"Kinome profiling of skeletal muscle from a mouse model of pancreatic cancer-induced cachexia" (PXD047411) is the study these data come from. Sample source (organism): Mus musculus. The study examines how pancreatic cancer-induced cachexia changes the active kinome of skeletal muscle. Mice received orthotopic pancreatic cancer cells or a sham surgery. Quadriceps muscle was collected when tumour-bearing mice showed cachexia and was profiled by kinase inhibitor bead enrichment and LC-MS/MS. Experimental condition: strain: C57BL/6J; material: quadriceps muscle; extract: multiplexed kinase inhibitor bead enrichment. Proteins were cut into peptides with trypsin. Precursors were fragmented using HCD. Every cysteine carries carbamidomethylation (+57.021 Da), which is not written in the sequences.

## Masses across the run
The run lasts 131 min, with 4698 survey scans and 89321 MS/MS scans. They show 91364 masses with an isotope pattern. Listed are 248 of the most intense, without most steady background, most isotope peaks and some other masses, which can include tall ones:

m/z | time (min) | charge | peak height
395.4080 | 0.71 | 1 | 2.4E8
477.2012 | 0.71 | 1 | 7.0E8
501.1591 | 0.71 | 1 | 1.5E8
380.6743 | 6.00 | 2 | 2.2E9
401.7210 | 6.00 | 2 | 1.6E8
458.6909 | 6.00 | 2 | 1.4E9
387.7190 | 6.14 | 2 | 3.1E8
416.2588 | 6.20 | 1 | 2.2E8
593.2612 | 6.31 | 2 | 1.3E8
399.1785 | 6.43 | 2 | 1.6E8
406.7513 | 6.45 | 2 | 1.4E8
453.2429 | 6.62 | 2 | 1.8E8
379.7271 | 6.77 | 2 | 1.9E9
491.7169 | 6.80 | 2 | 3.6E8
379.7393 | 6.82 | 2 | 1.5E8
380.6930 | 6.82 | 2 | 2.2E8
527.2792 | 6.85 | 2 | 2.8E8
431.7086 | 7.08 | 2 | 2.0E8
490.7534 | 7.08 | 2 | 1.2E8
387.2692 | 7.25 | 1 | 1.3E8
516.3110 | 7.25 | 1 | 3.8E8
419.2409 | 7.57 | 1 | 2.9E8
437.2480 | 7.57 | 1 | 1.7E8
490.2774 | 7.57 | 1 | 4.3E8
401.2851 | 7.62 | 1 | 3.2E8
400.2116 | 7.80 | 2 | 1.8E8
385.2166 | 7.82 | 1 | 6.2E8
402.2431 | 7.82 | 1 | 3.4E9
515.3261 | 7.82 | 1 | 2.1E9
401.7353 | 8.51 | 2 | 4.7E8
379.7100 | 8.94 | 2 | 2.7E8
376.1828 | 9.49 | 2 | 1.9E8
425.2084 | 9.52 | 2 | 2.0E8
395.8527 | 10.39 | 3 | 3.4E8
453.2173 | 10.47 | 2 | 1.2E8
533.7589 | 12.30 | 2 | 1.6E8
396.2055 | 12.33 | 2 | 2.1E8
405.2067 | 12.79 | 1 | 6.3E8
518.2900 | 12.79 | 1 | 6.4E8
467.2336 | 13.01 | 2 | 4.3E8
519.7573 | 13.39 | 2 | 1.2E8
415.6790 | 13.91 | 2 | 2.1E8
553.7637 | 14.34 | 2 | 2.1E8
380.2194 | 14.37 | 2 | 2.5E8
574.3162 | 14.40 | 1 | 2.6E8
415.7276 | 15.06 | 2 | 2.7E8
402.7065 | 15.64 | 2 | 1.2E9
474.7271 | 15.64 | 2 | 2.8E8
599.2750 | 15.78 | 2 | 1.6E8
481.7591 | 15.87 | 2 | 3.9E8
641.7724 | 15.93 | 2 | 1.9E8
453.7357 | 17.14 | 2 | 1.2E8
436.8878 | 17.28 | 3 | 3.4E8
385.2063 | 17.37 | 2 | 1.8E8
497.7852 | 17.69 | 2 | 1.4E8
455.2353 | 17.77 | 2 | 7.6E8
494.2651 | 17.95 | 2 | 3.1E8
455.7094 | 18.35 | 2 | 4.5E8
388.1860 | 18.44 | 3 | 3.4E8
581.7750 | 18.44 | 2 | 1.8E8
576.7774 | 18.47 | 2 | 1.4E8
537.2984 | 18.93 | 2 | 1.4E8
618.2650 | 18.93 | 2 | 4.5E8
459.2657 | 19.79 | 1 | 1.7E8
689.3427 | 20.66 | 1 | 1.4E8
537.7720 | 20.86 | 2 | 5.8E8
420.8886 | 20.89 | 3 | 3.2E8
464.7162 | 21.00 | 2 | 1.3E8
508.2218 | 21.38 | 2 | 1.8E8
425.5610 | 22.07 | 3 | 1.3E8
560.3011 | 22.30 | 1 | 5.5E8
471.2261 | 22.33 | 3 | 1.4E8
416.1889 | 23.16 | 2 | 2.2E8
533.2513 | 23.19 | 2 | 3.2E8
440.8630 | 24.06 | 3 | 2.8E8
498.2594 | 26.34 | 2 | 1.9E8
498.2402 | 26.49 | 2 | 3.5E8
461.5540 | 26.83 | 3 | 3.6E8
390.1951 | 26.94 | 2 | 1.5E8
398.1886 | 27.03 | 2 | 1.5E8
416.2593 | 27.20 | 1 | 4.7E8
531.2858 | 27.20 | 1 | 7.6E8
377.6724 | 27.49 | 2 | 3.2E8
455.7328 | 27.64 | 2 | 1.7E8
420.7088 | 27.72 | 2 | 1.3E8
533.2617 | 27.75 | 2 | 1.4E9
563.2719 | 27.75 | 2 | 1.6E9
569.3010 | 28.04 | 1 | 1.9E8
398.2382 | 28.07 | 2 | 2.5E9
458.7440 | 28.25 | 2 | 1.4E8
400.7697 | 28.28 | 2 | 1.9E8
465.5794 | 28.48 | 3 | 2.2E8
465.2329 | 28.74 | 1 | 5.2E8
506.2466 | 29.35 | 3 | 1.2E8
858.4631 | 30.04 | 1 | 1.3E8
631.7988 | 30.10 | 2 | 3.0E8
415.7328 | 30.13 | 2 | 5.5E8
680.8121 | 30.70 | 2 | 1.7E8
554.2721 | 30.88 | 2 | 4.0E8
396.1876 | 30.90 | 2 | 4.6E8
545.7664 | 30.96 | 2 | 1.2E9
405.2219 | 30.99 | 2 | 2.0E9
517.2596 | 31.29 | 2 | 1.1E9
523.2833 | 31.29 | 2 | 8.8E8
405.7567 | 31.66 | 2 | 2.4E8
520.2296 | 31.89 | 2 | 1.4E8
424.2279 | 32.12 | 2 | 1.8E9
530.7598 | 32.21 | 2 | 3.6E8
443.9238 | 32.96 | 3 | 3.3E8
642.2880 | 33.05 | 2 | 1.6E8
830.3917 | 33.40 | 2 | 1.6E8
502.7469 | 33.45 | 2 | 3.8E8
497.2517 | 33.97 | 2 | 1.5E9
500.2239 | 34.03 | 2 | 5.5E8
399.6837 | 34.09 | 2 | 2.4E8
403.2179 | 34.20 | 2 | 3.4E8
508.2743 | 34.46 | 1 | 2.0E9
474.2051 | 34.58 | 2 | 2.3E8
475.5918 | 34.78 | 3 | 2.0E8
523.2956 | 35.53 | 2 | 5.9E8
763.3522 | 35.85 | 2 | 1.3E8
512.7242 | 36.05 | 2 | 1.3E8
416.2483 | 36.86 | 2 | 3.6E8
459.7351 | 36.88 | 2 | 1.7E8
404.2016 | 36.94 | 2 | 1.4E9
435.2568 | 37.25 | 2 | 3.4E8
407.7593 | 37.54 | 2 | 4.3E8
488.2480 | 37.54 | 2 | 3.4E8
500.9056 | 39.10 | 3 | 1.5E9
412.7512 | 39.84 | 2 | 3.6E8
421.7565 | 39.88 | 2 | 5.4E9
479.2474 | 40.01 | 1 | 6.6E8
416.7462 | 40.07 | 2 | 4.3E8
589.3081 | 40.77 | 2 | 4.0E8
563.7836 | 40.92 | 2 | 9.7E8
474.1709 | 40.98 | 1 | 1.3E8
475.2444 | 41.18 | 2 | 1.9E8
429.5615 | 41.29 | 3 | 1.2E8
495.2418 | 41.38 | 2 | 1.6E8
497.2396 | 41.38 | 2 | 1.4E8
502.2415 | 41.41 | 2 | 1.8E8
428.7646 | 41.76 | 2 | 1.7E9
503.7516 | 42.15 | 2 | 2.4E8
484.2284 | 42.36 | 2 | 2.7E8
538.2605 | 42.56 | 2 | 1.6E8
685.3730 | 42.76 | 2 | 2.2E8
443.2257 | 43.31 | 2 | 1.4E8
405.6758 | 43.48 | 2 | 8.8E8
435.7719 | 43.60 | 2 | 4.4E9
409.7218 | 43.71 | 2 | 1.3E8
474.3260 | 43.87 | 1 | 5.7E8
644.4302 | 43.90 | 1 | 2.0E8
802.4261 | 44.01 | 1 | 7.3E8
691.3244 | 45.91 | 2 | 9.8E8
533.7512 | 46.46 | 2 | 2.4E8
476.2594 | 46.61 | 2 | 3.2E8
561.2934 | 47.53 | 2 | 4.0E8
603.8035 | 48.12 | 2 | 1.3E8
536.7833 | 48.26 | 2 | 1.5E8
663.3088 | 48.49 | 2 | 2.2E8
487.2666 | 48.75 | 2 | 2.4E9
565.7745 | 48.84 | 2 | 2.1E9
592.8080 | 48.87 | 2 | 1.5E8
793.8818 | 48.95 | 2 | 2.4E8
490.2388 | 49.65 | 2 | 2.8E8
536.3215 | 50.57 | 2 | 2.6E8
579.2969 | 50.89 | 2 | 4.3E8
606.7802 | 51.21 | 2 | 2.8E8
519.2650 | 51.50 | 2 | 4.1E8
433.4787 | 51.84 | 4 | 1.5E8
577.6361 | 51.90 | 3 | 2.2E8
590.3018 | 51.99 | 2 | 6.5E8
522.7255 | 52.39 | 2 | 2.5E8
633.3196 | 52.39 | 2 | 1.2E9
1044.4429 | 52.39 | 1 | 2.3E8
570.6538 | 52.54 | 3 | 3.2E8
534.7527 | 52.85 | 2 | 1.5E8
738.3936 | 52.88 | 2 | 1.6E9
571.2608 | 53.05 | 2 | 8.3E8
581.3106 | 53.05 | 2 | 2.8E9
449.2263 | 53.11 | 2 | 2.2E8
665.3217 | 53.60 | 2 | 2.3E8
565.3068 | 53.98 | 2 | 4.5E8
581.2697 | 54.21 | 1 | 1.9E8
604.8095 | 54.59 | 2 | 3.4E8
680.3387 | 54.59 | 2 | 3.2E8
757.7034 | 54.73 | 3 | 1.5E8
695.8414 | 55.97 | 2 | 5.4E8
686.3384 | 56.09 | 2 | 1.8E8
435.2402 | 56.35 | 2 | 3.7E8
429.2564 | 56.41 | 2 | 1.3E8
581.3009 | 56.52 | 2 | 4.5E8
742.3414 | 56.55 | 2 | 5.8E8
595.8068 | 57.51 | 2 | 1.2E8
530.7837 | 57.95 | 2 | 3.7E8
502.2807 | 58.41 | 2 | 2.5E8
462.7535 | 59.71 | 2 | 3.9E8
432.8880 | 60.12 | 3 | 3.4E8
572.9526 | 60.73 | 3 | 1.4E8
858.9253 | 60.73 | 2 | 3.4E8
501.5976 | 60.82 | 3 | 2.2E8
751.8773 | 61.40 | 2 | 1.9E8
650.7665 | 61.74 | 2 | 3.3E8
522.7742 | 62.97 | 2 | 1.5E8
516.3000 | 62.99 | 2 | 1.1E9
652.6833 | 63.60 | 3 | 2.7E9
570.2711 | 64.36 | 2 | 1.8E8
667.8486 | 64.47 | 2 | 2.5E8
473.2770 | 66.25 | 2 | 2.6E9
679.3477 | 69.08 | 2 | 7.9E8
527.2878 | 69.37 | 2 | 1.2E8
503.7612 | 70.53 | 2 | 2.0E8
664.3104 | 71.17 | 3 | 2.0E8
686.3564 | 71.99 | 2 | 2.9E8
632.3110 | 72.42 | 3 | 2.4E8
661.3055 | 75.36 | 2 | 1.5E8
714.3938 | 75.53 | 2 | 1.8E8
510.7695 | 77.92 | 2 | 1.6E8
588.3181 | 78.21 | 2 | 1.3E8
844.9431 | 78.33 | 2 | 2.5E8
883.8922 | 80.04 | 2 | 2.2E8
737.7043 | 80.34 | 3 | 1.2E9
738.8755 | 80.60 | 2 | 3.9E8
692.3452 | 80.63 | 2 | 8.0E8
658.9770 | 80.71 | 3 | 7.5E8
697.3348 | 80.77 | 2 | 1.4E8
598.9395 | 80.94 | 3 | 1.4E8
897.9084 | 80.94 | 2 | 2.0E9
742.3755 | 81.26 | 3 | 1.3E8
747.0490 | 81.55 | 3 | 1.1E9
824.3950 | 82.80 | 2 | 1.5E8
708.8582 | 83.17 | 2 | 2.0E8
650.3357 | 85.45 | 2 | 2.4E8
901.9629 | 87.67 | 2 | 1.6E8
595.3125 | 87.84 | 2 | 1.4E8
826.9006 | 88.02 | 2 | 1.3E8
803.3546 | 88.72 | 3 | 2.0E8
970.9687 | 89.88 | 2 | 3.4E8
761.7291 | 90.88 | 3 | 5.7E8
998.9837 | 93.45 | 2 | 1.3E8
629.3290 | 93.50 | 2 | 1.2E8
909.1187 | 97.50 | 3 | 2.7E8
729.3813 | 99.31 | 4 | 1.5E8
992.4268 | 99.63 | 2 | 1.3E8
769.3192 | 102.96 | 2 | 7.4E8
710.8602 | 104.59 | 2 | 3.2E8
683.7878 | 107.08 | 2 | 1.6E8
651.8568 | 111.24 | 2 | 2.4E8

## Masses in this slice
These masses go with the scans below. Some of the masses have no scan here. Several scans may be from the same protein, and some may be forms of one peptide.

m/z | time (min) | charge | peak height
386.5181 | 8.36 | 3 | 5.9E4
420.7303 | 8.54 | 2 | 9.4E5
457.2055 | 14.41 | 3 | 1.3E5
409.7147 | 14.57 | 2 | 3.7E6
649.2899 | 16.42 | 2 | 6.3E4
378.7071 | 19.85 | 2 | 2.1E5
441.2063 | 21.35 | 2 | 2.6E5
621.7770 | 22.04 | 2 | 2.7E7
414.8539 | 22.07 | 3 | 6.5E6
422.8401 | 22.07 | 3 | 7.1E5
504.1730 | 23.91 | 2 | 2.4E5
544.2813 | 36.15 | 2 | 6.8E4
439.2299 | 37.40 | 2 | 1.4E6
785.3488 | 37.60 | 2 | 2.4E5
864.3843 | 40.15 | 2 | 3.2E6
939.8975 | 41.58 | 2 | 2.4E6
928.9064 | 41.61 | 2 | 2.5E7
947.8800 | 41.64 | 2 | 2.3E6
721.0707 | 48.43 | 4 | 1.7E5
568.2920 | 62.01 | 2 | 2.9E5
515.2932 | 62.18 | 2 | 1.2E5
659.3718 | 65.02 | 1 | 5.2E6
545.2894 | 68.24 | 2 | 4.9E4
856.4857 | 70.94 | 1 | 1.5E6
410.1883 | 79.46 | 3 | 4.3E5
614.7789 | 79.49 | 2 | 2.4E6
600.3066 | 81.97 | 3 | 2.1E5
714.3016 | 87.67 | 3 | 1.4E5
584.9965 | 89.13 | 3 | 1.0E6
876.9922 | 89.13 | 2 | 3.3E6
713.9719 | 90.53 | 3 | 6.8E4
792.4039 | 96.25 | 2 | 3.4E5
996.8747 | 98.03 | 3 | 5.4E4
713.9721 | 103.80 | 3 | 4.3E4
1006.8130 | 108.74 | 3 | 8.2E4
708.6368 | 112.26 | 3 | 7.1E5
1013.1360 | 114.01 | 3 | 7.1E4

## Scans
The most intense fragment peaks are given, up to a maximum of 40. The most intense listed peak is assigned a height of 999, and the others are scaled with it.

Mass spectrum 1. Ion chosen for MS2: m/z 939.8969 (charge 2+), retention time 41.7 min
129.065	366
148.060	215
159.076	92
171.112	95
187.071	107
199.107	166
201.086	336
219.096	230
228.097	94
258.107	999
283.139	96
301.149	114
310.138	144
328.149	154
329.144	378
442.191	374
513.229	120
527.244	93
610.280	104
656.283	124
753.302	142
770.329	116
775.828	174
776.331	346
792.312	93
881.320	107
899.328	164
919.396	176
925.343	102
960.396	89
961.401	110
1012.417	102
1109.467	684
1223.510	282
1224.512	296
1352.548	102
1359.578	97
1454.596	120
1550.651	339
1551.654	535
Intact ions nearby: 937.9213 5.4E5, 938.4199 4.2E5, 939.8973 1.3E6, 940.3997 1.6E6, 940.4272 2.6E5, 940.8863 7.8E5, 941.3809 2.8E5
Leading candidate: no peptide assigned

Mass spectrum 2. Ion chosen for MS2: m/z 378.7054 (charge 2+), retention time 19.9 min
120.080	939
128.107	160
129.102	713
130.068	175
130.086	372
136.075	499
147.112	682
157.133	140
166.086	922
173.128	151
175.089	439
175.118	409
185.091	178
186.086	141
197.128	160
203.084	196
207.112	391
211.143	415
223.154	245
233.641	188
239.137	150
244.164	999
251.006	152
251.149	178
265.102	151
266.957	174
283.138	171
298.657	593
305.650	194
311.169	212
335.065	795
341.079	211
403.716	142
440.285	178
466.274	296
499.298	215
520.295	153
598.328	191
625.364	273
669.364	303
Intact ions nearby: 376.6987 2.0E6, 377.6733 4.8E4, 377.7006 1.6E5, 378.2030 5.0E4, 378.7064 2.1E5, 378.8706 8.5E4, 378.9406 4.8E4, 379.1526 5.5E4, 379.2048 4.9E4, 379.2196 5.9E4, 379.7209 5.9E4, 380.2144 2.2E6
Leading candidate: MANPVPK (confidence 0.98)
From: Dehydrogenase/reductase SDR family member 7C (Dhrs7c, Q8CHS7)
Explained peaks: 129.10 y(1)-18; 130.09 y(1)-17; 147.11 y(1); 175.09 a(2); 203.08 b(2); 244.16 y(2); 283.14 ANP internal; 311.17 NPV internal; 440.29 y(4); 625.36 y(6)

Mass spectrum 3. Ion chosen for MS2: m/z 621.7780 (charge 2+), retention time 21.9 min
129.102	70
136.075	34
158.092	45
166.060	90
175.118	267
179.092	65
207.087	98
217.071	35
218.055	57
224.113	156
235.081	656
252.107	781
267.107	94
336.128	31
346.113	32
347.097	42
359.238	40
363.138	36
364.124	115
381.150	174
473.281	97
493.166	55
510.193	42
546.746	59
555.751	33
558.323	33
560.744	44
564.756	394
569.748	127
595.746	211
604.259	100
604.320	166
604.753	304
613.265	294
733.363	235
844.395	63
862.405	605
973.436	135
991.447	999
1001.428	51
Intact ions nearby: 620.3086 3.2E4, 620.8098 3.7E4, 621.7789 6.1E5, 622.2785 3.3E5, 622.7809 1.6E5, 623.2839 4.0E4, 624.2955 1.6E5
Leading candidate: NHEEEMNALR (confidence 0.99)
From: Keratin, type I cytoskeletal 14 (KRT14, P02533, Homo sapiens) (or a close relative), a common contaminant
Explained peaks: 158.09 y(1)-17; 175.12 y(1); 224.11 a(2); 235.08 b(2)-17; 252.11 b(2); 267.11 HE internal; 359.24 y(3); 363.14 b(3)-18; 364.12 b(3)-17; 381.15 b(3); 473.28 y(4); 493.17 b(4)-17; 510.19 b(4); 555.75 y(9)-18^2; 564.76 y(9)^2; 604.32 y(5); 613.27 p-17^2; 733.36 y(6); 844.40 y(7)-18; 862.41 y(7); 973.44 y(8)-18; 991.45 y(8)

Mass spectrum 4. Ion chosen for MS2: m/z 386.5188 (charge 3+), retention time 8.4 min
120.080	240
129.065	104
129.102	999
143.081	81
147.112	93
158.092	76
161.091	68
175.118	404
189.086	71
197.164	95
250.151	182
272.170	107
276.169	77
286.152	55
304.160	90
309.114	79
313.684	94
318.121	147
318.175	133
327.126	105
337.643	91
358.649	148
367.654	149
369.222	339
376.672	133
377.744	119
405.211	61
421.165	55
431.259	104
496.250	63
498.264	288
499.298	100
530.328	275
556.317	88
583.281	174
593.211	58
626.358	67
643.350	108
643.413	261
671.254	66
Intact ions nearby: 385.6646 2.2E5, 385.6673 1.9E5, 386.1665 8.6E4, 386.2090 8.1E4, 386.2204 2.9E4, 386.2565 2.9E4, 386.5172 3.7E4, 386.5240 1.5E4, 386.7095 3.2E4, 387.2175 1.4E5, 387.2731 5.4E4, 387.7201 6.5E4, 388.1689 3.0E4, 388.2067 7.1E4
Leading candidate: QQHGSGSGFPR (confidence 0.60)
From: Proline rich basic protein 1 (Prob1, A0A087WR45), if the peptide is right
Explained peaks: 120.08 imm. F; 158.09 y(1)-17; 175.12 y(1); 189.09 b(3)-17^2; 272.17 y(2)

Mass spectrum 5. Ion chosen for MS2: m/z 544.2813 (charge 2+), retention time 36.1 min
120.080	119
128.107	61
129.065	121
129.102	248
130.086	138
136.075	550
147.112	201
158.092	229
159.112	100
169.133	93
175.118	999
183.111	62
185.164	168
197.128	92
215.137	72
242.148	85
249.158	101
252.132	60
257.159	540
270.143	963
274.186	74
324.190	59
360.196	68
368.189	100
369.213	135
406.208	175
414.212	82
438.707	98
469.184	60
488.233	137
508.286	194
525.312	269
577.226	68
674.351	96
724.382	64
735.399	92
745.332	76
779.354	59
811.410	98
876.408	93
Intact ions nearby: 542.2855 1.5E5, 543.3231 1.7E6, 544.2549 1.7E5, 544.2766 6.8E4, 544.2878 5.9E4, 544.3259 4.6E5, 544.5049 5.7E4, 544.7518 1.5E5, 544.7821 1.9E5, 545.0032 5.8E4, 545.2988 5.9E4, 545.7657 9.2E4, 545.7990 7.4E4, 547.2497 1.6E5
Leading candidate: YLHMEAPVK (confidence 0.98)
From: Mitogen-activated protein kinase kinase kinase 20 (Map3k20, Q9ESL4)
Explained peaks: 129.10 y(1)-18; 130.09 y(1)-17; 136.08 imm. Y; 147.11 y(1); 249.16 a(2); 406.21 y(7)^2; 414.21 b(3); 469.18 HMEA internal; 674.35 y(6); 745.33 b(6); 811.41 y(7)

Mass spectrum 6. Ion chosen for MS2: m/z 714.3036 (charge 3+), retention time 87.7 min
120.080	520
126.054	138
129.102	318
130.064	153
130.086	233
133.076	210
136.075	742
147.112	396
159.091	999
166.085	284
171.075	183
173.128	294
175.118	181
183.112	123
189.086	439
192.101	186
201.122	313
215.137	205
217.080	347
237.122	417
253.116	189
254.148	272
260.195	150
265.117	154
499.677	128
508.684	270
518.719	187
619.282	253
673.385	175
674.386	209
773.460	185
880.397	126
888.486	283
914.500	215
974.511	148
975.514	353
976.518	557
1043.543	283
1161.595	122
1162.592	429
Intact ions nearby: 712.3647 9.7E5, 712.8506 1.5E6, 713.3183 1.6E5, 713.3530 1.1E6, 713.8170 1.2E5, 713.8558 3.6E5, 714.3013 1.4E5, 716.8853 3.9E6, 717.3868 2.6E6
Leading candidate: no reliable match

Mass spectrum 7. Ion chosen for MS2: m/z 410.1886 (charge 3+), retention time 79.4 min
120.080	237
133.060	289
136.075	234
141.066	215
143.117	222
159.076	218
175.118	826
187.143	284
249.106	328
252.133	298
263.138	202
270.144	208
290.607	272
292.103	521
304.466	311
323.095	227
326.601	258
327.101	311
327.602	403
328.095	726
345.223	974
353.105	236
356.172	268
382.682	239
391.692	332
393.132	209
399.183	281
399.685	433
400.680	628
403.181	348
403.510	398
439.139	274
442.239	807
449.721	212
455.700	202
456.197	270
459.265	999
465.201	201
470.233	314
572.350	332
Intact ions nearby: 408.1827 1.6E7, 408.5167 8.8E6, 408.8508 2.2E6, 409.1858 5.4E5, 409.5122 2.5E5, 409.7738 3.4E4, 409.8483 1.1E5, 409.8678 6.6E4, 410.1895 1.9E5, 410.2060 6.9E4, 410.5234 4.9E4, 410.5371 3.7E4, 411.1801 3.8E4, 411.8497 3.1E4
Leading candidate: MSVEADINGLR plus an aluminium ion in place of three protons (+23.958 Da), site not determined (confidence 0.90)
From: Keratin, type I cytoskeletal 14 (KRT14, P02533, Homo sapiens) (or a close relative), a common contaminant
Explained peaks: 175.12 y(1); 345.22 y(3); 356.17 y(6)^2; 382.68 y(7)-18^2; 391.69 y(7)^2; 439.14 VEAD(al) internal; 442.24 y(4)-17; 459.27 y(4); 572.35 y(5)

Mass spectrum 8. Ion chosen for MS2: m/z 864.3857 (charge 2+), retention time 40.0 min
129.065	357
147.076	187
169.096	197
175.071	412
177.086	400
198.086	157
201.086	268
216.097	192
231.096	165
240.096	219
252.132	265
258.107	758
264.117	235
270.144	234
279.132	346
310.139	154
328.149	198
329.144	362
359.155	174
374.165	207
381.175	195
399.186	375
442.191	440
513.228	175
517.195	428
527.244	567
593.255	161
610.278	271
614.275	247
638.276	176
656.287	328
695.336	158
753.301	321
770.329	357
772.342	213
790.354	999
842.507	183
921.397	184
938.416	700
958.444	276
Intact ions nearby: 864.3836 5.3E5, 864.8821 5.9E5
Leading candidate: AGEAPTENPAPATEQSSA (confidence 0.99)
From: Y-box-binding protein 3 (Ybx3, Q9JKB3)
Explained peaks: 129.07 b(2); 147.08 SS-28 internal; 169.10 AP internal; 175.07 SS internal; 177.09 y(2); 198.09 QS-18 internal; 201.09 EA internal; 216.10 QS internal; 231.10 TE internal; 240.10 b(3)-18; 252.13 APT-18 internal; 258.11 b(3); 264.12 y(3); 270.14 APT internal; 310.14 PTE-18 internal; 328.15 PTE internal; 329.14 b(4); 359.16 TEQ internal; 374.17 y(4)-18; 399.19 EAPT internal; 442.19 PTEN internal; 527.24 b(6); 610.28 PTENPA internal; 614.28 PATEQS internal; 638.28 b(7)-18; 656.29 b(7); 753.30 b(8)-17; 770.33 b(8); 772.34 y(8)-18; 790.35 y(8); 921.40 b(10)-17; 938.42 b(10); 958.44 y(10)

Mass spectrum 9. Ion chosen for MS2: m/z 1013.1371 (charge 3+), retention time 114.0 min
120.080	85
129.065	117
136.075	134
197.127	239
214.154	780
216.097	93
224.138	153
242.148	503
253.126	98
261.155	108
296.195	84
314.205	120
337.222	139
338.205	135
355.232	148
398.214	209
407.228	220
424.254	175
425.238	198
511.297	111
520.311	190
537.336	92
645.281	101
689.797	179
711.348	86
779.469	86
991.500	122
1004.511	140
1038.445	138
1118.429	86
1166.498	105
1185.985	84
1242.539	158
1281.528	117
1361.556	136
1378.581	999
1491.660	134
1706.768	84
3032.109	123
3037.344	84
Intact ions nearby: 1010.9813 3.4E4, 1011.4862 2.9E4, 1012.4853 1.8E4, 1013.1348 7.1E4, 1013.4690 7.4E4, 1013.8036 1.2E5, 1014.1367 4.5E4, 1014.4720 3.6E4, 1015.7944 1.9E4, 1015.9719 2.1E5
Leading candidate: QIISILESM(ox)SNDTN(deam)LPDQCNSFLHNK as its M+2 isotope (confidence 0.25); alternatively QIISILESM(ox)SN(deam)DTNLPDQCNSFLHNK as its M+2 isotope (confidence 0.15); alternatively QIISILESM(ox)SNDTNLPDQCN(deam)SFLHNK as its M+2 isotope (confidence 0.10)
From: Mitogen-activated protein kinase kinase kinase 20 (Map3k20, Q9ESL4), if the peptide is right
Explained peaks, assuming the first: 120.08 imm. F; 214.15 a(2); 224.14 b(2)-18; 242.15 b(2); 261.16 y(2); 296.20 IIS-18 internal; 314.21 IIS internal; 337.22 b(3)-18; 338.21 b(3)-17; 355.23 b(3); 398.21 y(3); 424.25 b(4)-18; 425.24 b(4)-17; 511.30 y(4); 537.34 b(5)-18; 779.47 b(7)-18

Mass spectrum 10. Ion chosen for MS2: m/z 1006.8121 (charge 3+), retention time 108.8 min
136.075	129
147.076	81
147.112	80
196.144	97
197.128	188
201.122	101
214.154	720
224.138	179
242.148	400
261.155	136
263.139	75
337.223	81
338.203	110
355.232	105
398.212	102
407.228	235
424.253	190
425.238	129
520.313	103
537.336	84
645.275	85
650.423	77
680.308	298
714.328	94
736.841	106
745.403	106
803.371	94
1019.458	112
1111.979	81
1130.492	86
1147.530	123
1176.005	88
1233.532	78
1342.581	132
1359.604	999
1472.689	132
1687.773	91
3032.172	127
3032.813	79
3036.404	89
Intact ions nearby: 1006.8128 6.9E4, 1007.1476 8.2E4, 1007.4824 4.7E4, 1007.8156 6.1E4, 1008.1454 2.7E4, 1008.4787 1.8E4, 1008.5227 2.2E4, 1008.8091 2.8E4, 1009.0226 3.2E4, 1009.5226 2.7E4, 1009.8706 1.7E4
Leading candidate: QIISILESMSNDTNLPDQCNSFLHNK (confidence 0.90)
From: Mitogen-activated protein kinase kinase kinase 20 (Map3k20, Q9ESL4)
Explained peaks: 147.11 y(1); 201.12 IS internal; 214.15 a(2); 224.14 b(2)-18; 242.15 b(2); 261.16 y(2); 337.22 b(3)-18; 338.20 b(3)-17; 355.23 b(3); 398.21 y(3); 424.25 b(4)-18; 425.24 b(4)-17; 537.34 b(5)-18; 650.42 b(6)-18; 680.31 y(11)^2; 736.84 y(12)^2; 745.40 y(6); 1019.46 y(8); 1130.49 y(9)-17; 1147.53 y(9); 1176.01 y(20)^2; 1342.58 y(11)-17; 1359.60 y(11); 1472.69 y(12); 1687.77 y(14)

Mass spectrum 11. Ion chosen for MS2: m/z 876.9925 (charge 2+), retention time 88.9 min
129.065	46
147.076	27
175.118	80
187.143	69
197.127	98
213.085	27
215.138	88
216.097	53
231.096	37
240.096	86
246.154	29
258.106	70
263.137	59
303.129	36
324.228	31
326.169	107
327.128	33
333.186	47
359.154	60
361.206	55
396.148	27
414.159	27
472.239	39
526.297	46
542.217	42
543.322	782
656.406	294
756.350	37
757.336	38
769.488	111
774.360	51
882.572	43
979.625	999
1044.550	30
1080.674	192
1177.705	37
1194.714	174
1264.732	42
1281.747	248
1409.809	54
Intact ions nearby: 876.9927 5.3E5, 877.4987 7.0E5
Leading candidate: LTEQSNTPLLLPLSAR (confidence 0.99)
From: a variant or close relative of Mitogen-activated protein kinase kinase kinase 20 (Map3k20, Q9ESL4)
Explained peaks: 175.12 y(1); 187.14 a(2); 197.13 b(2)-18; 213.09 TE-18 internal; 215.14 b(2); 216.10 QS internal; 231.10 TE internal; 240.10 EQ-18 internal; 246.15 y(2); 258.11 EQ internal; 303.13 SNT internal; 324.23 PLL internal; 326.17 b(3)-18; 333.19 y(3); 359.15 TEQ internal; 472.24 b(4); 526.30 y(5)-17; 543.32 y(5); 656.41 y(6); 756.35 b(7)-18; 757.34 b(7)-17; 769.49 y(7); 774.36 b(7); 882.57 y(8); 979.63 y(9); 1080.67 y(10); 1194.71 y(11); 1281.75 y(12); 1409.81 y(13)

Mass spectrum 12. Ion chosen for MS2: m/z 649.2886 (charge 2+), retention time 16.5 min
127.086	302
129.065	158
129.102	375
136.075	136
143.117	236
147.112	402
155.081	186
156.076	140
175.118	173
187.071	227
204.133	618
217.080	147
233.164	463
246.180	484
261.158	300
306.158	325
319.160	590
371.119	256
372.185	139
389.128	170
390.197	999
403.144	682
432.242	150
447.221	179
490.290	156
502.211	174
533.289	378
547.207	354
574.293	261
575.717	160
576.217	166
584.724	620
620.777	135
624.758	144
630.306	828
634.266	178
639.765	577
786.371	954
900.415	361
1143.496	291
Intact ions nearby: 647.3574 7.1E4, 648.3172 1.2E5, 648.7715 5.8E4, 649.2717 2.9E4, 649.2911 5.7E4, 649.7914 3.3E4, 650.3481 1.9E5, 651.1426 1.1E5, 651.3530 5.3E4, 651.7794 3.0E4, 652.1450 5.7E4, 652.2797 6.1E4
Leading candidate: GPGGENPDAEAQR (confidence 0.99)
From: Proline rich basic protein 1 (Prob1, A0A087WR45)
Explained peaks: 127.09 a(2); 155.08 b(2); 175.12 y(1); 574.29 y(5); 620.78 y(12)^2; 786.37 y(7); 900.42 y(8); 1143.50 y(11)

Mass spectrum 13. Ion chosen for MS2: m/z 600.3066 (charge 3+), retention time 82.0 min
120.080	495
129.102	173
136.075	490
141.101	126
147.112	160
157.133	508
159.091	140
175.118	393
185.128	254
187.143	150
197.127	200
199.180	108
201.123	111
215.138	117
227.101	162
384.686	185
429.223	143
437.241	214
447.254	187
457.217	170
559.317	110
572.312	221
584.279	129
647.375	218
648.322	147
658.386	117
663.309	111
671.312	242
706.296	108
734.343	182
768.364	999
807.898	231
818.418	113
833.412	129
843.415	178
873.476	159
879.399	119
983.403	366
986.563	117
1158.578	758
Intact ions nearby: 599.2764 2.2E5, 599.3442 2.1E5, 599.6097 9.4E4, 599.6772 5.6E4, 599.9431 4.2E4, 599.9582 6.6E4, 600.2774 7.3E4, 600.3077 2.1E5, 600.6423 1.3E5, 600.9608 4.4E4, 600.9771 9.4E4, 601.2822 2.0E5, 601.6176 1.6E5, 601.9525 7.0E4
Leading candidate: LAYGVHPVEVAEEVMR (confidence 0.99)
From: Dehydrogenase/reductase SDR family member 7C (Dhrs7c, Q8CHS7)
Explained peaks: 136.08 imm. Y; 157.13 a(2); 175.12 y(1); 185.13 b(2); 457.22 YGVH internal; 648.32 y(11)^2; 663.31 y(5); 734.34 y(6); 807.90 y(14)^2; 833.41 y(7); 843.42 y(15)^2; 1158.58 y(10)
Likely also present: ITLSQVGDVLR (2+, m/z 600.85): 215.14 b(2); 559.32 y(5); 658.39 y(6); 873.48 y(8); 986.56 y(9)

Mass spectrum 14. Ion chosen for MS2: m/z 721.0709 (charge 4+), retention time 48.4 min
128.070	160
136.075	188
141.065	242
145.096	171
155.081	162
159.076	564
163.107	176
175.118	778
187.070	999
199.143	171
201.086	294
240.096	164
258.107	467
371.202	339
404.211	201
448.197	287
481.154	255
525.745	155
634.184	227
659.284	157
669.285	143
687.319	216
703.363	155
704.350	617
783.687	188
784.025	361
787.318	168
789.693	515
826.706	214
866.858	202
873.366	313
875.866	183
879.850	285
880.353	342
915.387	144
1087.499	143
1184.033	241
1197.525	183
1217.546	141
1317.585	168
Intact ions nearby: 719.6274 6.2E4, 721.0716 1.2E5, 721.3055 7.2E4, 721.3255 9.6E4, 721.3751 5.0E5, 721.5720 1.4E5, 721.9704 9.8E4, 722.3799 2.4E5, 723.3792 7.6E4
Leading candidate: GEAEQPGGGGHGPAPQHTETLGFYESDR (confidence 0.90)
From: Transmembrane anterior posterior transformation protein 1 (Tapt1, Q4VBD2)
Explained peaks: 136.08 imm. Y; 155.08 PG internal; 159.08 a(2); 175.12 y(1); 187.07 b(2); 201.09 EA internal; 240.10 b(3)-18; 258.11 b(3); 669.29 b(7); 789.69 y(23)^3; 873.37 y(7); 1087.50 y(9); 1184.03 y(23)^2; 1317.59 y(11)

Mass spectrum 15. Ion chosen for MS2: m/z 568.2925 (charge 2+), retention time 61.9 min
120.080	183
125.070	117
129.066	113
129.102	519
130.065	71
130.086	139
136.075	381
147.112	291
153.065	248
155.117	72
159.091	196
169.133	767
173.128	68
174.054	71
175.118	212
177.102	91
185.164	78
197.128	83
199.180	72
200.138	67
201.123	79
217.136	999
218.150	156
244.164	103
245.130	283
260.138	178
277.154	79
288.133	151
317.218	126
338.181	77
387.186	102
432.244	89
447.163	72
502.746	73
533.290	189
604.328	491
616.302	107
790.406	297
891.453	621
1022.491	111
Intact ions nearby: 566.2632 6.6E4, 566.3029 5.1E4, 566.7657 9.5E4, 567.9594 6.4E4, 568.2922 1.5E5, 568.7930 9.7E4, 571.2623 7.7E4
Leading candidate: IMTWATDVAK (confidence 0.99)
From: Mitogen-activated protein kinase kinase kinase 20 (Map3k20, Q9ESL4)
Explained peaks: 129.10 y(1)-18; 130.09 y(1)-17; 147.11 y(1); 159.09 imm. W; 200.14 y(2)-18; 201.12 y(2)-17; 217.14 a(2); 218.15 y(2); 245.13 b(2); 260.14 TW-28 internal; 288.13 TW internal; 317.22 y(3); 387.19 ATDV internal; 432.24 y(4); 502.75 y(9)-18^2; 533.29 y(5); 604.33 y(6); 790.41 y(7); 891.45 y(8); 1022.49 y(9)

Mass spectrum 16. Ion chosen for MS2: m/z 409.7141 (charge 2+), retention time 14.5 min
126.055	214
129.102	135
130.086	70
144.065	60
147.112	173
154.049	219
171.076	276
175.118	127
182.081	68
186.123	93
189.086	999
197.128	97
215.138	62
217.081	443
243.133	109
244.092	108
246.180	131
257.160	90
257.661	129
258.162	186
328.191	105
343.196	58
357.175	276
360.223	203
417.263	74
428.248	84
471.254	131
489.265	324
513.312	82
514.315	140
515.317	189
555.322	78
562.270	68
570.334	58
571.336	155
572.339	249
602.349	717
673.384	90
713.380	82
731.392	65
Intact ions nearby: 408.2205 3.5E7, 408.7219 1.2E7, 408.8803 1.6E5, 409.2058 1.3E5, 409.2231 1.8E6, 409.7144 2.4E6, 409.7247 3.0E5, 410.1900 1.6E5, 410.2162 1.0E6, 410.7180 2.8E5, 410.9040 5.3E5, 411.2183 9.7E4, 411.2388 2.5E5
Leading candidate: SEIENVK (confidence 0.99)
Explained peaks: 129.10 y(1)-18; 130.09 y(1)-17; 147.11 y(1); 189.09 a(2); 215.14 EI-28 internal; 217.08 b(2); 243.13 EI internal; 244.09 EN internal; 246.18 y(2); 343.20 y(3)-17; 357.18 IEN internal; 360.22 y(3); 471.25 y(4)-18; 489.27 y(4); 602.35 y(5); 713.38 y(6)-18; 731.39 y(6)

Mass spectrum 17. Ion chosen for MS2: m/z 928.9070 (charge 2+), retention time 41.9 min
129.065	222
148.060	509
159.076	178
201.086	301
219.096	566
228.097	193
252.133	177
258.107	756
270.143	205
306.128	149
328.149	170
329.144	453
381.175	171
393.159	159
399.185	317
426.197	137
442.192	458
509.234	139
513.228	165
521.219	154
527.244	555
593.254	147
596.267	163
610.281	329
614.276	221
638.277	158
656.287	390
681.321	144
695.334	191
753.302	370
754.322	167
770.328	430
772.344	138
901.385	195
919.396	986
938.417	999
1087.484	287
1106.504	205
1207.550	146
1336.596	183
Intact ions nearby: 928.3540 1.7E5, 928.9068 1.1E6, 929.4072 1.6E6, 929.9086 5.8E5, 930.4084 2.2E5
Relative to scan 8, the neutral mass is about 129.04 Da heavier. Shared peaks include that scan's b(2), b(3), b(4), b(6), b(7), b(8) and b(10). Shifted by that mass: scan 8's y(2) to 306.13 (y(3) here), y(3) to 393.16 (y(4) here), y(8) to 919.40 (y(9) here), y(10) to 1087.48 (y(11) here).
Leading candidate: AGEAPTENPAPATEQSSAE (confidence 0.99)
From: Y-box-binding protein 3 (Ybx3, Q9JKB3)
Explained peaks: 129.07 b(2); 148.06 y(1); 159.08 SA internal; 201.09 y(2)-18; 219.10 y(2); 252.13 APT-18 internal; 258.11 b(3); 270.14 APT internal; 306.13 y(3); 328.15 PTE internal; 329.14 b(4); 393.16 y(4); 399.19 EAPT internal; 426.20 b(5); 442.19 PTEN internal; 509.23 b(6)-18; 521.22 y(5); 527.24 b(6); 610.28 PTENPA internal; 614.28 PATEQS internal; 638.28 b(7)-18; 656.29 b(7); 753.30 b(8)-17; 770.33 b(8); 901.39 y(9)-18; 919.40 y(9); 938.42 b(10); 1087.48 y(11); 1106.50 b(12); 1207.55 b(13); 1336.60 b(14)

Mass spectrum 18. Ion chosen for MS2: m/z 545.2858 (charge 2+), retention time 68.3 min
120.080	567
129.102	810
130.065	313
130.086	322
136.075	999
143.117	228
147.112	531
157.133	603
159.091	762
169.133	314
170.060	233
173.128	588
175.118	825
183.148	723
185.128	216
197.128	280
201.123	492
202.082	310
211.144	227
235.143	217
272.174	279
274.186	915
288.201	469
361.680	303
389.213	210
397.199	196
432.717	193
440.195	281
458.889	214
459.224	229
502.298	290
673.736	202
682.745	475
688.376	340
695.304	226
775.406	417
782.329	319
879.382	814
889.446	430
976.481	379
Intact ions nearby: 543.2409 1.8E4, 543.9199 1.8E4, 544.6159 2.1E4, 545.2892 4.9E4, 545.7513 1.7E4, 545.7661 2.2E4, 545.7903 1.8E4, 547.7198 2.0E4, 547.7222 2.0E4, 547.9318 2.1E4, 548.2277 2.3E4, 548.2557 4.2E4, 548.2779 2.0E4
Leading candidate: LSNSWLDVR (confidence 0.99)
From: Interleukin-1 receptor-associated kinase 3 (Irak3, Q8K4B2)
Explained peaks: 159.09 imm. W; 173.13 a(2); 175.12 y(1); 201.12 b(2); 274.19 y(2); 389.21 y(3); 502.30 y(4); 688.38 y(5); 775.41 y(6); 889.45 y(7); 976.48 y(8)

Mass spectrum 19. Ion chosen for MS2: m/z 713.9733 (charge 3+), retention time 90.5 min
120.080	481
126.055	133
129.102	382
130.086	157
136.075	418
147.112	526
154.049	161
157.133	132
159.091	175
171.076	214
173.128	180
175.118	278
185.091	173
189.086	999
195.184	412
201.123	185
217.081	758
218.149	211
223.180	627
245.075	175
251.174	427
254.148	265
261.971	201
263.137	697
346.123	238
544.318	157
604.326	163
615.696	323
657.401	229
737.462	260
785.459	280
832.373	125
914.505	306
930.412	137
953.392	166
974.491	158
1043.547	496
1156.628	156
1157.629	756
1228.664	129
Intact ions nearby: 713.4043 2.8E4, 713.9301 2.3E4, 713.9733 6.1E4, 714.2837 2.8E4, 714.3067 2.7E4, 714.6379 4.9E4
Compared with scan 15, the neutral mass is about 1004.33 Da heavier. The peaks in common include that scan's y(1), y(2) and y(6).
Leading candidate: SEEMDMEHIM(ox)TWATDVAK (confidence 0.70); alternatively SEEMDM(ox)EHIMTWATDVAK (confidence 0.15)
The doubt is over which residue is modified.
From: Mitogen-activated protein kinase kinase kinase 20 (Map3k20, Q9ESL4)
Explained peaks, assuming the first: 129.10 y(1)-18; 130.09 y(1)-17; 147.11 y(1); 159.09 imm. W; 189.09 a(2); 201.12 y(2)-17; 217.08 b(2); 218.15 y(2); 346.12 b(3); 604.33 y(6); 832.37 y(14)^2; 974.49 y(9)-64

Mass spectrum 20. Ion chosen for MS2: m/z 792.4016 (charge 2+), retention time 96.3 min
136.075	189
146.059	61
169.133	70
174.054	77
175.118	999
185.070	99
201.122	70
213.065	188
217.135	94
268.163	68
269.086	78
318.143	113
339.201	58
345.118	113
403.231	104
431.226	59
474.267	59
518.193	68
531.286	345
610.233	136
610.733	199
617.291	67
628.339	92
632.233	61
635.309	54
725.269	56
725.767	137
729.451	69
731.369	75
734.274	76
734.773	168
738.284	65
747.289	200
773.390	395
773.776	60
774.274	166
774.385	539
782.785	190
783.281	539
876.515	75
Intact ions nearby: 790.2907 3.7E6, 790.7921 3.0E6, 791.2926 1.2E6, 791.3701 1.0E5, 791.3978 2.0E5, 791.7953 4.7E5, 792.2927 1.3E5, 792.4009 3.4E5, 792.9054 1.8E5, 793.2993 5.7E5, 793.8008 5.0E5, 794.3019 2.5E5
Leading candidate: IMDANYFGPITLTK (confidence 0.60)
From: Dehydrogenase/reductase SDR family member 7C (Dhrs7c, Q8CHS7), if the peptide is right
Explained peaks: 136.08 imm. Y; 217.14 a(2); 729.45 y(7); 876.52 y(8)

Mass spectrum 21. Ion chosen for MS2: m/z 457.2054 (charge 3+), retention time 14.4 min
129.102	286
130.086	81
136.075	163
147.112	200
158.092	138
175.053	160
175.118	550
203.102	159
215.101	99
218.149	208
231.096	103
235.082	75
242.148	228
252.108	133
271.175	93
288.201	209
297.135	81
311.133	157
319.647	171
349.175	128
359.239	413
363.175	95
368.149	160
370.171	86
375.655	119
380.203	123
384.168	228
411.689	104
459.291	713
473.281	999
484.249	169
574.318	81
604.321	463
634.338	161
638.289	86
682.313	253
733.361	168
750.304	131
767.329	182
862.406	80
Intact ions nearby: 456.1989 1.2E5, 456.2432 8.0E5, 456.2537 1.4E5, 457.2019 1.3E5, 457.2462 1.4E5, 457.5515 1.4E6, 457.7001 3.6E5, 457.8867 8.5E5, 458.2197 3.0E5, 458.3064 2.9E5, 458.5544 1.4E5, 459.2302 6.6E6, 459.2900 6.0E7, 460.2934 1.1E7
Leading candidate: unknown

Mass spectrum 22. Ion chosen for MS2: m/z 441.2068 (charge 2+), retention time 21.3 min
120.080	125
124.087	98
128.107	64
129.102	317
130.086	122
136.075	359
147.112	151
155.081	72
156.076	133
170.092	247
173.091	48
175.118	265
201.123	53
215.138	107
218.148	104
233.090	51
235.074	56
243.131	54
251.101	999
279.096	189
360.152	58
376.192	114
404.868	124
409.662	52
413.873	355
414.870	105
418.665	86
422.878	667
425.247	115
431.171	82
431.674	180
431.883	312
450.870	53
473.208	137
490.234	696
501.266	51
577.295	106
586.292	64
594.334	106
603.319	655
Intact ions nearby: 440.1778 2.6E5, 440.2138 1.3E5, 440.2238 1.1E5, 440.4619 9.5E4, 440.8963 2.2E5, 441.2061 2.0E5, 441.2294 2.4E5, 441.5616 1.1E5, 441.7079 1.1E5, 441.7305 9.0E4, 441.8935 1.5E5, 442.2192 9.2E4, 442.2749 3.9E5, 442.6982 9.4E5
Leading candidate: DYINSNR (confidence 0.95)
From: Mitogen-activated protein kinase kinase kinase 20 (Map3k20, Q9ESL4)
Explained peaks: 136.08 imm. Y; 175.12 y(1); 251.10 a(2); 279.10 b(2); 376.19 y(3); 473.21 y(4)-17; 490.23 y(4); 586.29 y(5)-17; 603.32 y(5)

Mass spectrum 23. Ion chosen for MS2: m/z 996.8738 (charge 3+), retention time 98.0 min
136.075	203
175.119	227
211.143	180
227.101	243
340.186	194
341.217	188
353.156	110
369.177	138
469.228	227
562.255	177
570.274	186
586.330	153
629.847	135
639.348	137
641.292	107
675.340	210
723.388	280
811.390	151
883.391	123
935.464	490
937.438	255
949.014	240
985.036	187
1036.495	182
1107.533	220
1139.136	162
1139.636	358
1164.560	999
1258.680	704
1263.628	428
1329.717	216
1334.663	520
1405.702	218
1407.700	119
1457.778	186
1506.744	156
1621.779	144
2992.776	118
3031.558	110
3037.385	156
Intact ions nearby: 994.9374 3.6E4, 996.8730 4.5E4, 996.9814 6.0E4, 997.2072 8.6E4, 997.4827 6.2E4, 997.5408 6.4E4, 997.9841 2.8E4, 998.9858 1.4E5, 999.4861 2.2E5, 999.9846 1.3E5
Leading candidate: AAPELETPLVAPATAVQAPLLPDHPATAAR (confidence 0.90)
From: Proline rich basic protein 1 (Prob1, A0A087WR45)
Explained peaks: 175.12 y(1); 340.19 PEL internal; 369.18 b(4); 469.23 PELE internal; 570.27 PELET internal; 586.33 y(6); 629.85 y(12)^2; 723.39 y(7); 935.46 y(9); 949.01 y(19)^2; 1139.14 y(23)^2; 1139.64 y(23)^2 isotope; 1258.68 y(12); 1329.72 y(13); 1457.78 y(14)
Likely also present: GTGGVDTAAVGAVFDISNADR (2+, m/z 996.98): 562.26 y(5); 675.34 y(6); 937.44 y(8); 1107.53 y(10); 1164.56 y(11); 1263.63 y(12); 1334.66 y(13); 1405.70 y(14); 1506.74 y(15); 1621.78 y(16)

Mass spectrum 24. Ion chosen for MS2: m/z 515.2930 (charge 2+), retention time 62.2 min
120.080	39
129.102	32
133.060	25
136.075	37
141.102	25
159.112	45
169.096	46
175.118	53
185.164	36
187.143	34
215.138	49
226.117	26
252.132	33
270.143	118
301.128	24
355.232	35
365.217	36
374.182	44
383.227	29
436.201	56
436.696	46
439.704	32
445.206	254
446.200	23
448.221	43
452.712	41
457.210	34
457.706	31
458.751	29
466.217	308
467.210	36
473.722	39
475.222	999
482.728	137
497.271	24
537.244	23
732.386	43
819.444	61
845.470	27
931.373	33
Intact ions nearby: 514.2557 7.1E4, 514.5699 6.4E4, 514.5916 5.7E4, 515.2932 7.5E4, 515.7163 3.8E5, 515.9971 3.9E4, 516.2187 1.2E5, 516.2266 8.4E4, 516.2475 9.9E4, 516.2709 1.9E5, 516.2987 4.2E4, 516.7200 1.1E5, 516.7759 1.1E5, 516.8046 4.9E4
Leading candidate: LPGALAFGQR (confidence 0.90)
From: Proline rich basic protein 1 (Prob1, A0A087WR45)
Explained peaks: 120.08 imm. F; 175.12 y(1); 458.75 y(9)^2; 819.44 y(8)

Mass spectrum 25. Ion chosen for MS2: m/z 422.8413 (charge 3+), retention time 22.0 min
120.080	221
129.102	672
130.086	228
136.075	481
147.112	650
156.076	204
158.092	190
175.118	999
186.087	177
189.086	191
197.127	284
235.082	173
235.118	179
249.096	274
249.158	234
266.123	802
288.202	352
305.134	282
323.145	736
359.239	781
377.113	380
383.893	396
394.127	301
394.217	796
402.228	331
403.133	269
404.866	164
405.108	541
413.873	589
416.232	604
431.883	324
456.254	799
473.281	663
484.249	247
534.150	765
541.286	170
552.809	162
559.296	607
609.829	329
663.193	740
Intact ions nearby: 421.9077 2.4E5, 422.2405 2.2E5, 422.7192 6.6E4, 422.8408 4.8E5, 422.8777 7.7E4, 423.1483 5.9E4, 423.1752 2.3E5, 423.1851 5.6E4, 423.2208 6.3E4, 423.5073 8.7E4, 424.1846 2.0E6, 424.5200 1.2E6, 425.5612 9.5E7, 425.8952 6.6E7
Against scan 3, the neutral mass is about 23.96 Da heavier. Recurring here: scan 3's y(1), y(3) and y(4). Shifted by that mass: that scan's b(3) to 405.11, b(4) to 534.15.
Leading candidate: NHEEEMNALR with an aluminium ion in place of three protons (+23.958 Da) (unlocalised) (confidence 0.90)
From: Keratin, type I cytoskeletal 14 (KRT14, P02533, Homo sapiens) (or a close relative), a common contaminant
Explained peaks: 158.09 y(1)-17; 175.12 y(1); 235.08 b(2)-17; 288.20 y(2); 359.24 y(3); 377.11 a(3); 405.11 b(3); 456.25 y(4)-17; 473.28 y(4); 534.15 b(4); 663.19 b(5)

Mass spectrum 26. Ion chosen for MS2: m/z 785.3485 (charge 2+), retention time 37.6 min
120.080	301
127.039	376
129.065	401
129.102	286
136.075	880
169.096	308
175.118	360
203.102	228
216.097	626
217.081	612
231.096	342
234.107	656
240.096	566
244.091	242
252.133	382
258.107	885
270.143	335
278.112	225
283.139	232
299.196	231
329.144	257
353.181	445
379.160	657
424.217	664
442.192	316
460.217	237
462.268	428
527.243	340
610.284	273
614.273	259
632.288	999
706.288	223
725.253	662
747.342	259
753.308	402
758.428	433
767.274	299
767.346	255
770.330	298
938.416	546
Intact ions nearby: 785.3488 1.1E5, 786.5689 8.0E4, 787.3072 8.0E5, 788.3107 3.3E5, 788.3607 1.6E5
Relative to scan 8, this peptide measures about 158.07 Da lighter. Shared peaks include that scan's b(2), b(3), b(4), b(6), b(8) and b(10). Moved by the same mass: scan 8's y(8) to 632.29 (y(6) here).
Leading candidate: AGEAPTENPAPATEQS (confidence 0.90)
From: Y-box-binding protein 3 (Ybx3, Q9JKB3)
Explained peaks: 129.07 b(2); 169.10 AP internal; 203.10 TE-28 internal; 216.10 y(2)-18; 217.08 y(2)-17; 231.10 TE internal; 234.11 y(2); 240.10 b(3)-18; 244.09 EN internal; 252.13 APT-18 internal; 258.11 b(3); 270.14 APT internal; 283.14 NPA internal; 329.14 b(4); 442.19 PTEN internal; 527.24 b(6); 610.28 PTENPA internal; 614.27 y(6)-18; 632.29 y(6); 753.31 b(8)-17; 770.33 b(8); 938.42 b(10)

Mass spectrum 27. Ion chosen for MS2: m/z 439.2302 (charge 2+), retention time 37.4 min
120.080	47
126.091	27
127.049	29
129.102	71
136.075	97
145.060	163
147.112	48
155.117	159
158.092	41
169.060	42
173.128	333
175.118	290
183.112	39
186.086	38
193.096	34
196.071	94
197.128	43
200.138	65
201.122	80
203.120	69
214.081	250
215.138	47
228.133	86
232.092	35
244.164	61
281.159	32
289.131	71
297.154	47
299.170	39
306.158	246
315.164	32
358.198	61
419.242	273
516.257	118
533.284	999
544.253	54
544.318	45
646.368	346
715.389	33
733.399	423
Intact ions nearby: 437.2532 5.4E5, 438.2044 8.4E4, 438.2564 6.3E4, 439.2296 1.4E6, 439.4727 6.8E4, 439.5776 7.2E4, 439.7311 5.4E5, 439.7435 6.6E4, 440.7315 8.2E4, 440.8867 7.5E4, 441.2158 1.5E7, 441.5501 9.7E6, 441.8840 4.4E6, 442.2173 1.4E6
Leading candidate: GSSLNIMR (confidence 0.99)
From: Ketosamine-3-kinase (Fn3krp, Q8K274)
Explained peaks: 127.05 b(2)-18; 145.06 b(2); 158.09 y(1)-17; 173.13 SL-28 internal; 175.12 y(1); 183.11 SL-18 internal; 200.14 LN-28 internal; 201.12 SL internal; 214.08 b(3)-18; 228.13 LN internal; 232.09 b(3); 289.13 y(2)-17; 297.15 SLN-18 internal; 306.16 y(2); 315.16 SLN internal; 358.20 y(6)-18^2; 419.24 y(3); 516.26 y(4)-17; 533.28 y(4); 646.37 y(5); 715.39 y(6)-18; 733.40 y(6)

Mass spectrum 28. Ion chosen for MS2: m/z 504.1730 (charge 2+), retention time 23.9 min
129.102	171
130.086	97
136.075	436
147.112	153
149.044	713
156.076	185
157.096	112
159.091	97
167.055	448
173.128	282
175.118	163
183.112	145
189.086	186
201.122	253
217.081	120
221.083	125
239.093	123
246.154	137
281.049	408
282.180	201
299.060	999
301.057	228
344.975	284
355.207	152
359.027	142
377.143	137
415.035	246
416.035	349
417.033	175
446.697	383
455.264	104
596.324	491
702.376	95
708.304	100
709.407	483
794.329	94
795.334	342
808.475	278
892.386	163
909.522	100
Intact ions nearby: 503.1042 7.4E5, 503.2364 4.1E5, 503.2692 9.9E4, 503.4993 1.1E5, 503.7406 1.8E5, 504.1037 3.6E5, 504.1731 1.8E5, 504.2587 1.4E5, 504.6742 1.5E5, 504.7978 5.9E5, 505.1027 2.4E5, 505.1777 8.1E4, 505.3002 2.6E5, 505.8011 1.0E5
Leading candidate: no confident match

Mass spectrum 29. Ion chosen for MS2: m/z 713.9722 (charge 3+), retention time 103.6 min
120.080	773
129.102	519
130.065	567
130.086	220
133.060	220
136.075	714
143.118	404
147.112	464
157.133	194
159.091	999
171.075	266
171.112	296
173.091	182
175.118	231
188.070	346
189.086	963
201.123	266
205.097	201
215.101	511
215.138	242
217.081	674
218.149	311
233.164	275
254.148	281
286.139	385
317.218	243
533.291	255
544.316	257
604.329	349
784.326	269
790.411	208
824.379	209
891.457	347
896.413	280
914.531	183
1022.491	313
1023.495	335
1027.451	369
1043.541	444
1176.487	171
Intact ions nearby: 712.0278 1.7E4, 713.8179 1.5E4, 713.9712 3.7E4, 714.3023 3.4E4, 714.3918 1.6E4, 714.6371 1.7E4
Against scan 15, the neutral mass is about 1004.32 Da heavier. Recurring here: that scan's y(1), y(2), y(3), y(5), y(6), y(7), y(8) and y(9).
Leading candidate: SEEM(ox)DMEHIMTWATDVAK (confidence 0.95)
From: Mitogen-activated protein kinase kinase kinase 20 (Map3k20, Q9ESL4)
Explained peaks: 129.10 y(1)-18; 130.09 y(1)-17; 147.11 y(1); 159.09 imm. W; 189.09 a(2); 201.12 y(2)-17; 217.08 b(2); 218.15 y(2); 286.14 DVA internal; 317.22 y(3); 533.29 y(5); 604.33 y(6); 790.41 y(7); 824.38 y(14)^2; 891.46 y(8); 1022.49 y(9); 1023.50 y(9) isotope

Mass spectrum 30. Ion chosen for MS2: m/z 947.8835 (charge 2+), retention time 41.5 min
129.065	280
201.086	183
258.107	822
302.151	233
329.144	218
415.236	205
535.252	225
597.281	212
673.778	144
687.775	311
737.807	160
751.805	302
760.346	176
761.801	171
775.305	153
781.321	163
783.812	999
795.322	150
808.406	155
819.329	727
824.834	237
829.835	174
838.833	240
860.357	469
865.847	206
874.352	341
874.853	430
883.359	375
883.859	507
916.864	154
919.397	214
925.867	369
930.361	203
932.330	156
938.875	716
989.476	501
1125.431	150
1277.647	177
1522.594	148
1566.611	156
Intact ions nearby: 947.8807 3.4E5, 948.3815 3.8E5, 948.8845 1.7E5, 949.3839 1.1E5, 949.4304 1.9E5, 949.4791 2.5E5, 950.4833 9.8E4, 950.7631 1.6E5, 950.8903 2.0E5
Leading candidate: AGEAPTENPAPATEQSSAE with a potassium ion in place of a proton (+37.956 Da) (unlocalised) (confidence 0.40)
From: Y-box-binding protein 3 (Ybx3, Q9JKB3), if the peptide is right
Explained peaks: 129.07 b(2); 201.09 y(2)-18; 258.11 b(3); 329.14 b(4); 938.88 p-18^2; 1125.43 y(11); 1566.61 y(15)

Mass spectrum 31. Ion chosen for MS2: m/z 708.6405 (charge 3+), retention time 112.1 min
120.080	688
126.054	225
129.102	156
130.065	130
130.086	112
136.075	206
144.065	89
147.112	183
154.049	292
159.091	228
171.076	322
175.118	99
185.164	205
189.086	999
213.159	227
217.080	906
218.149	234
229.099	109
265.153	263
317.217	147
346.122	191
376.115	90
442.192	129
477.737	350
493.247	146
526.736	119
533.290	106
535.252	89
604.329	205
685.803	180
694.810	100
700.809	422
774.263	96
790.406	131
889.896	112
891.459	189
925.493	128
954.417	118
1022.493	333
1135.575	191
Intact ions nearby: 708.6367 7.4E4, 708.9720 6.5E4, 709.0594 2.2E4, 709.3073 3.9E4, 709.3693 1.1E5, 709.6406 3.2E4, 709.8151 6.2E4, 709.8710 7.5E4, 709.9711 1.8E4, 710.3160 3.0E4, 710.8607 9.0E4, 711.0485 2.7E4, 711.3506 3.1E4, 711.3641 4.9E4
Compared with scan 29, this peptide measures about 16.00 Da lighter. Shared peaks include that scan's y(1), y(2), y(3), y(5), y(6), y(7), y(8) and y(9).
Leading candidate: SEEMDMEHIMTWATDVAK (confidence 0.99)
From: Mitogen-activated protein kinase kinase kinase 20 (Map3k20, Q9ESL4)
Explained peaks: 129.10 y(1)-18; 130.09 y(1)-17; 147.11 y(1); 159.09 imm. W; 189.09 a(2); 217.08 b(2); 218.15 y(2); 317.22 y(3); 346.12 b(3); 376.12 EMD internal; 533.29 y(5); 604.33 y(6); 790.41 y(7); 889.90 y(15)^2; 891.46 y(8); 954.42 y(16)^2; 1022.49 y(9); 1135.58 y(10)

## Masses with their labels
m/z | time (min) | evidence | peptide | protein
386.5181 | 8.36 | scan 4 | QQHGSGSGFPR (uncertain) | Prob1, if the peptide is right
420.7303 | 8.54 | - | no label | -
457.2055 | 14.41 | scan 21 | no label | -
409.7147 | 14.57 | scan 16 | SEIENVK | -
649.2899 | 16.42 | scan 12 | GPGGENPDAEAQR | Prob1
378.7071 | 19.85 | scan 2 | MANPVPK | Dhrs7c
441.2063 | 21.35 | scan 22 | DYINSNR | Map3k20
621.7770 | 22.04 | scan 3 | NHEEEMNALR | KRT14 of Homo sapiens (or a close relative), a contaminant
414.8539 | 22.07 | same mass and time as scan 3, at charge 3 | NHEEEMNALR | KRT14 of Homo sapiens (or a close relative), a contaminant
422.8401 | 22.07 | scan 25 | NHEEEMNALR + an aluminium ion in place of three protons (+23.958 Da) (site open) | KRT14 of Homo sapiens (or a close relative), a contaminant
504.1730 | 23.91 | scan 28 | no label | -
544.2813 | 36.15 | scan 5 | YLHMEAPVK | Map3k20
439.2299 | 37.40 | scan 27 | GSSLNIMR | Fn3krp
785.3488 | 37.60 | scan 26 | AGEAPTENPAPATEQS | Ybx3
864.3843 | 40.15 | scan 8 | AGEAPTENPAPATEQSSA | Ybx3
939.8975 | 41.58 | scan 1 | no label | -
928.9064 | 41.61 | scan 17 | AGEAPTENPAPATEQSSAE | Ybx3
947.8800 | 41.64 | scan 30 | AGEAPTENPAPATEQSSAE and a potassium ion in place of a proton (+37.956 Da), position not fixed by the fragments (only a guess) | Ybx3, if the peptide is right
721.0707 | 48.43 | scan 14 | GEAEQPGGGGHGPAPQHTETLGFYESDR | Tapt1
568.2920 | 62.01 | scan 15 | IMTWATDVAK | Map3k20
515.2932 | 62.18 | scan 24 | LPGALAFGQR | Prob1
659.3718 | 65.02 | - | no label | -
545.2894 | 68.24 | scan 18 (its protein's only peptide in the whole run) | LSNSWLDVR | Irak3 (rests on one peptide)
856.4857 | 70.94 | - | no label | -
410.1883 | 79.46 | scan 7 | MSVEADINGLR plus an aluminium ion in place of three protons (+23.958 Da), site not determined | KRT14 of Homo sapiens (or a close relative), a contaminant
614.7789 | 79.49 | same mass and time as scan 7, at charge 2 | MSVEADINGLR and an aluminium ion in place of three protons (+23.958 Da), position not fixed by the fragments | KRT14 of Homo sapiens (or a close relative), a contaminant
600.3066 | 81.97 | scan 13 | LAYGVHPVEVAEEVMR | Dhrs7c
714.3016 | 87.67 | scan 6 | no label | -
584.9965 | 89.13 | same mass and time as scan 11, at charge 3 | LTEQSNTPLLLPLSAR | a variant or close relative of Map3k20
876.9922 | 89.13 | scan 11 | LTEQSNTPLLLPLSAR | a variant or close relative of Map3k20
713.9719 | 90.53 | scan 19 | SEEMDMEHIM(ox)TWATDVAK (site uncertain) | Map3k20
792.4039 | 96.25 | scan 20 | IMDANYFGPITLTK (uncertain) | Dhrs7c, if the peptide is right
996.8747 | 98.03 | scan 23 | AAPELETPLVAPATAVQAPLLPDHPATAAR | Prob1
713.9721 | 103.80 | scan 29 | SEEM(ox)DMEHIMTWATDVAK | Map3k20
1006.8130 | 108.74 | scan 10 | QIISILESMSNDTNLPDQCNSFLHNK | Map3k20
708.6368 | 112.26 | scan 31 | SEEMDMEHIMTWATDVAK | Map3k20
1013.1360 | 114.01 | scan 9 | QIISILESM(ox)SNDTN(deam)LPDQCNSFLHNK as its M+2 isotope (only a guess) | Map3k20, if the peptide is right

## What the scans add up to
- Scans 2 and 13: 2 peptides of Dehydrogenase/reductase SDR family member 7C (Dhrs7c, Q8CHS7). These scans cover residues 248-263 and 274-280 of its 311 residues. Scan 20 may belong here too.
- Scans 3, 7 and 25: 2 peptides of Keratin, type I cytoskeletal 14 (KRT14, P02533, Homo sapiens), a common contaminant. These scans cover residues 212-222 and 252-261 of its 472 residues. Each could also come from a close relative.
- Scans 5, 10, 11, 15, 19, 22, 29 and 31: 6 peptides of Mitogen-activated protein kinase kinase kinase 20 (Map3k20, Q9ESL4) or of its close relatives. Scan 9 may belong here too.
- Scans 8, 17 and 26: 3 peptides of Y-box-binding protein 3 (Ybx3, Q9JKB3). These scans cover residues 343-361 of its 361 residues. Scan 30 may belong here too.
- Scans 12, 23 and 24: 3 peptides of Proline rich basic protein 1 (Prob1, A0A087WR45). These scans cover residues 730-739, 750-762 and 809-838 of its 1010 residues. Scan 4 may belong here too.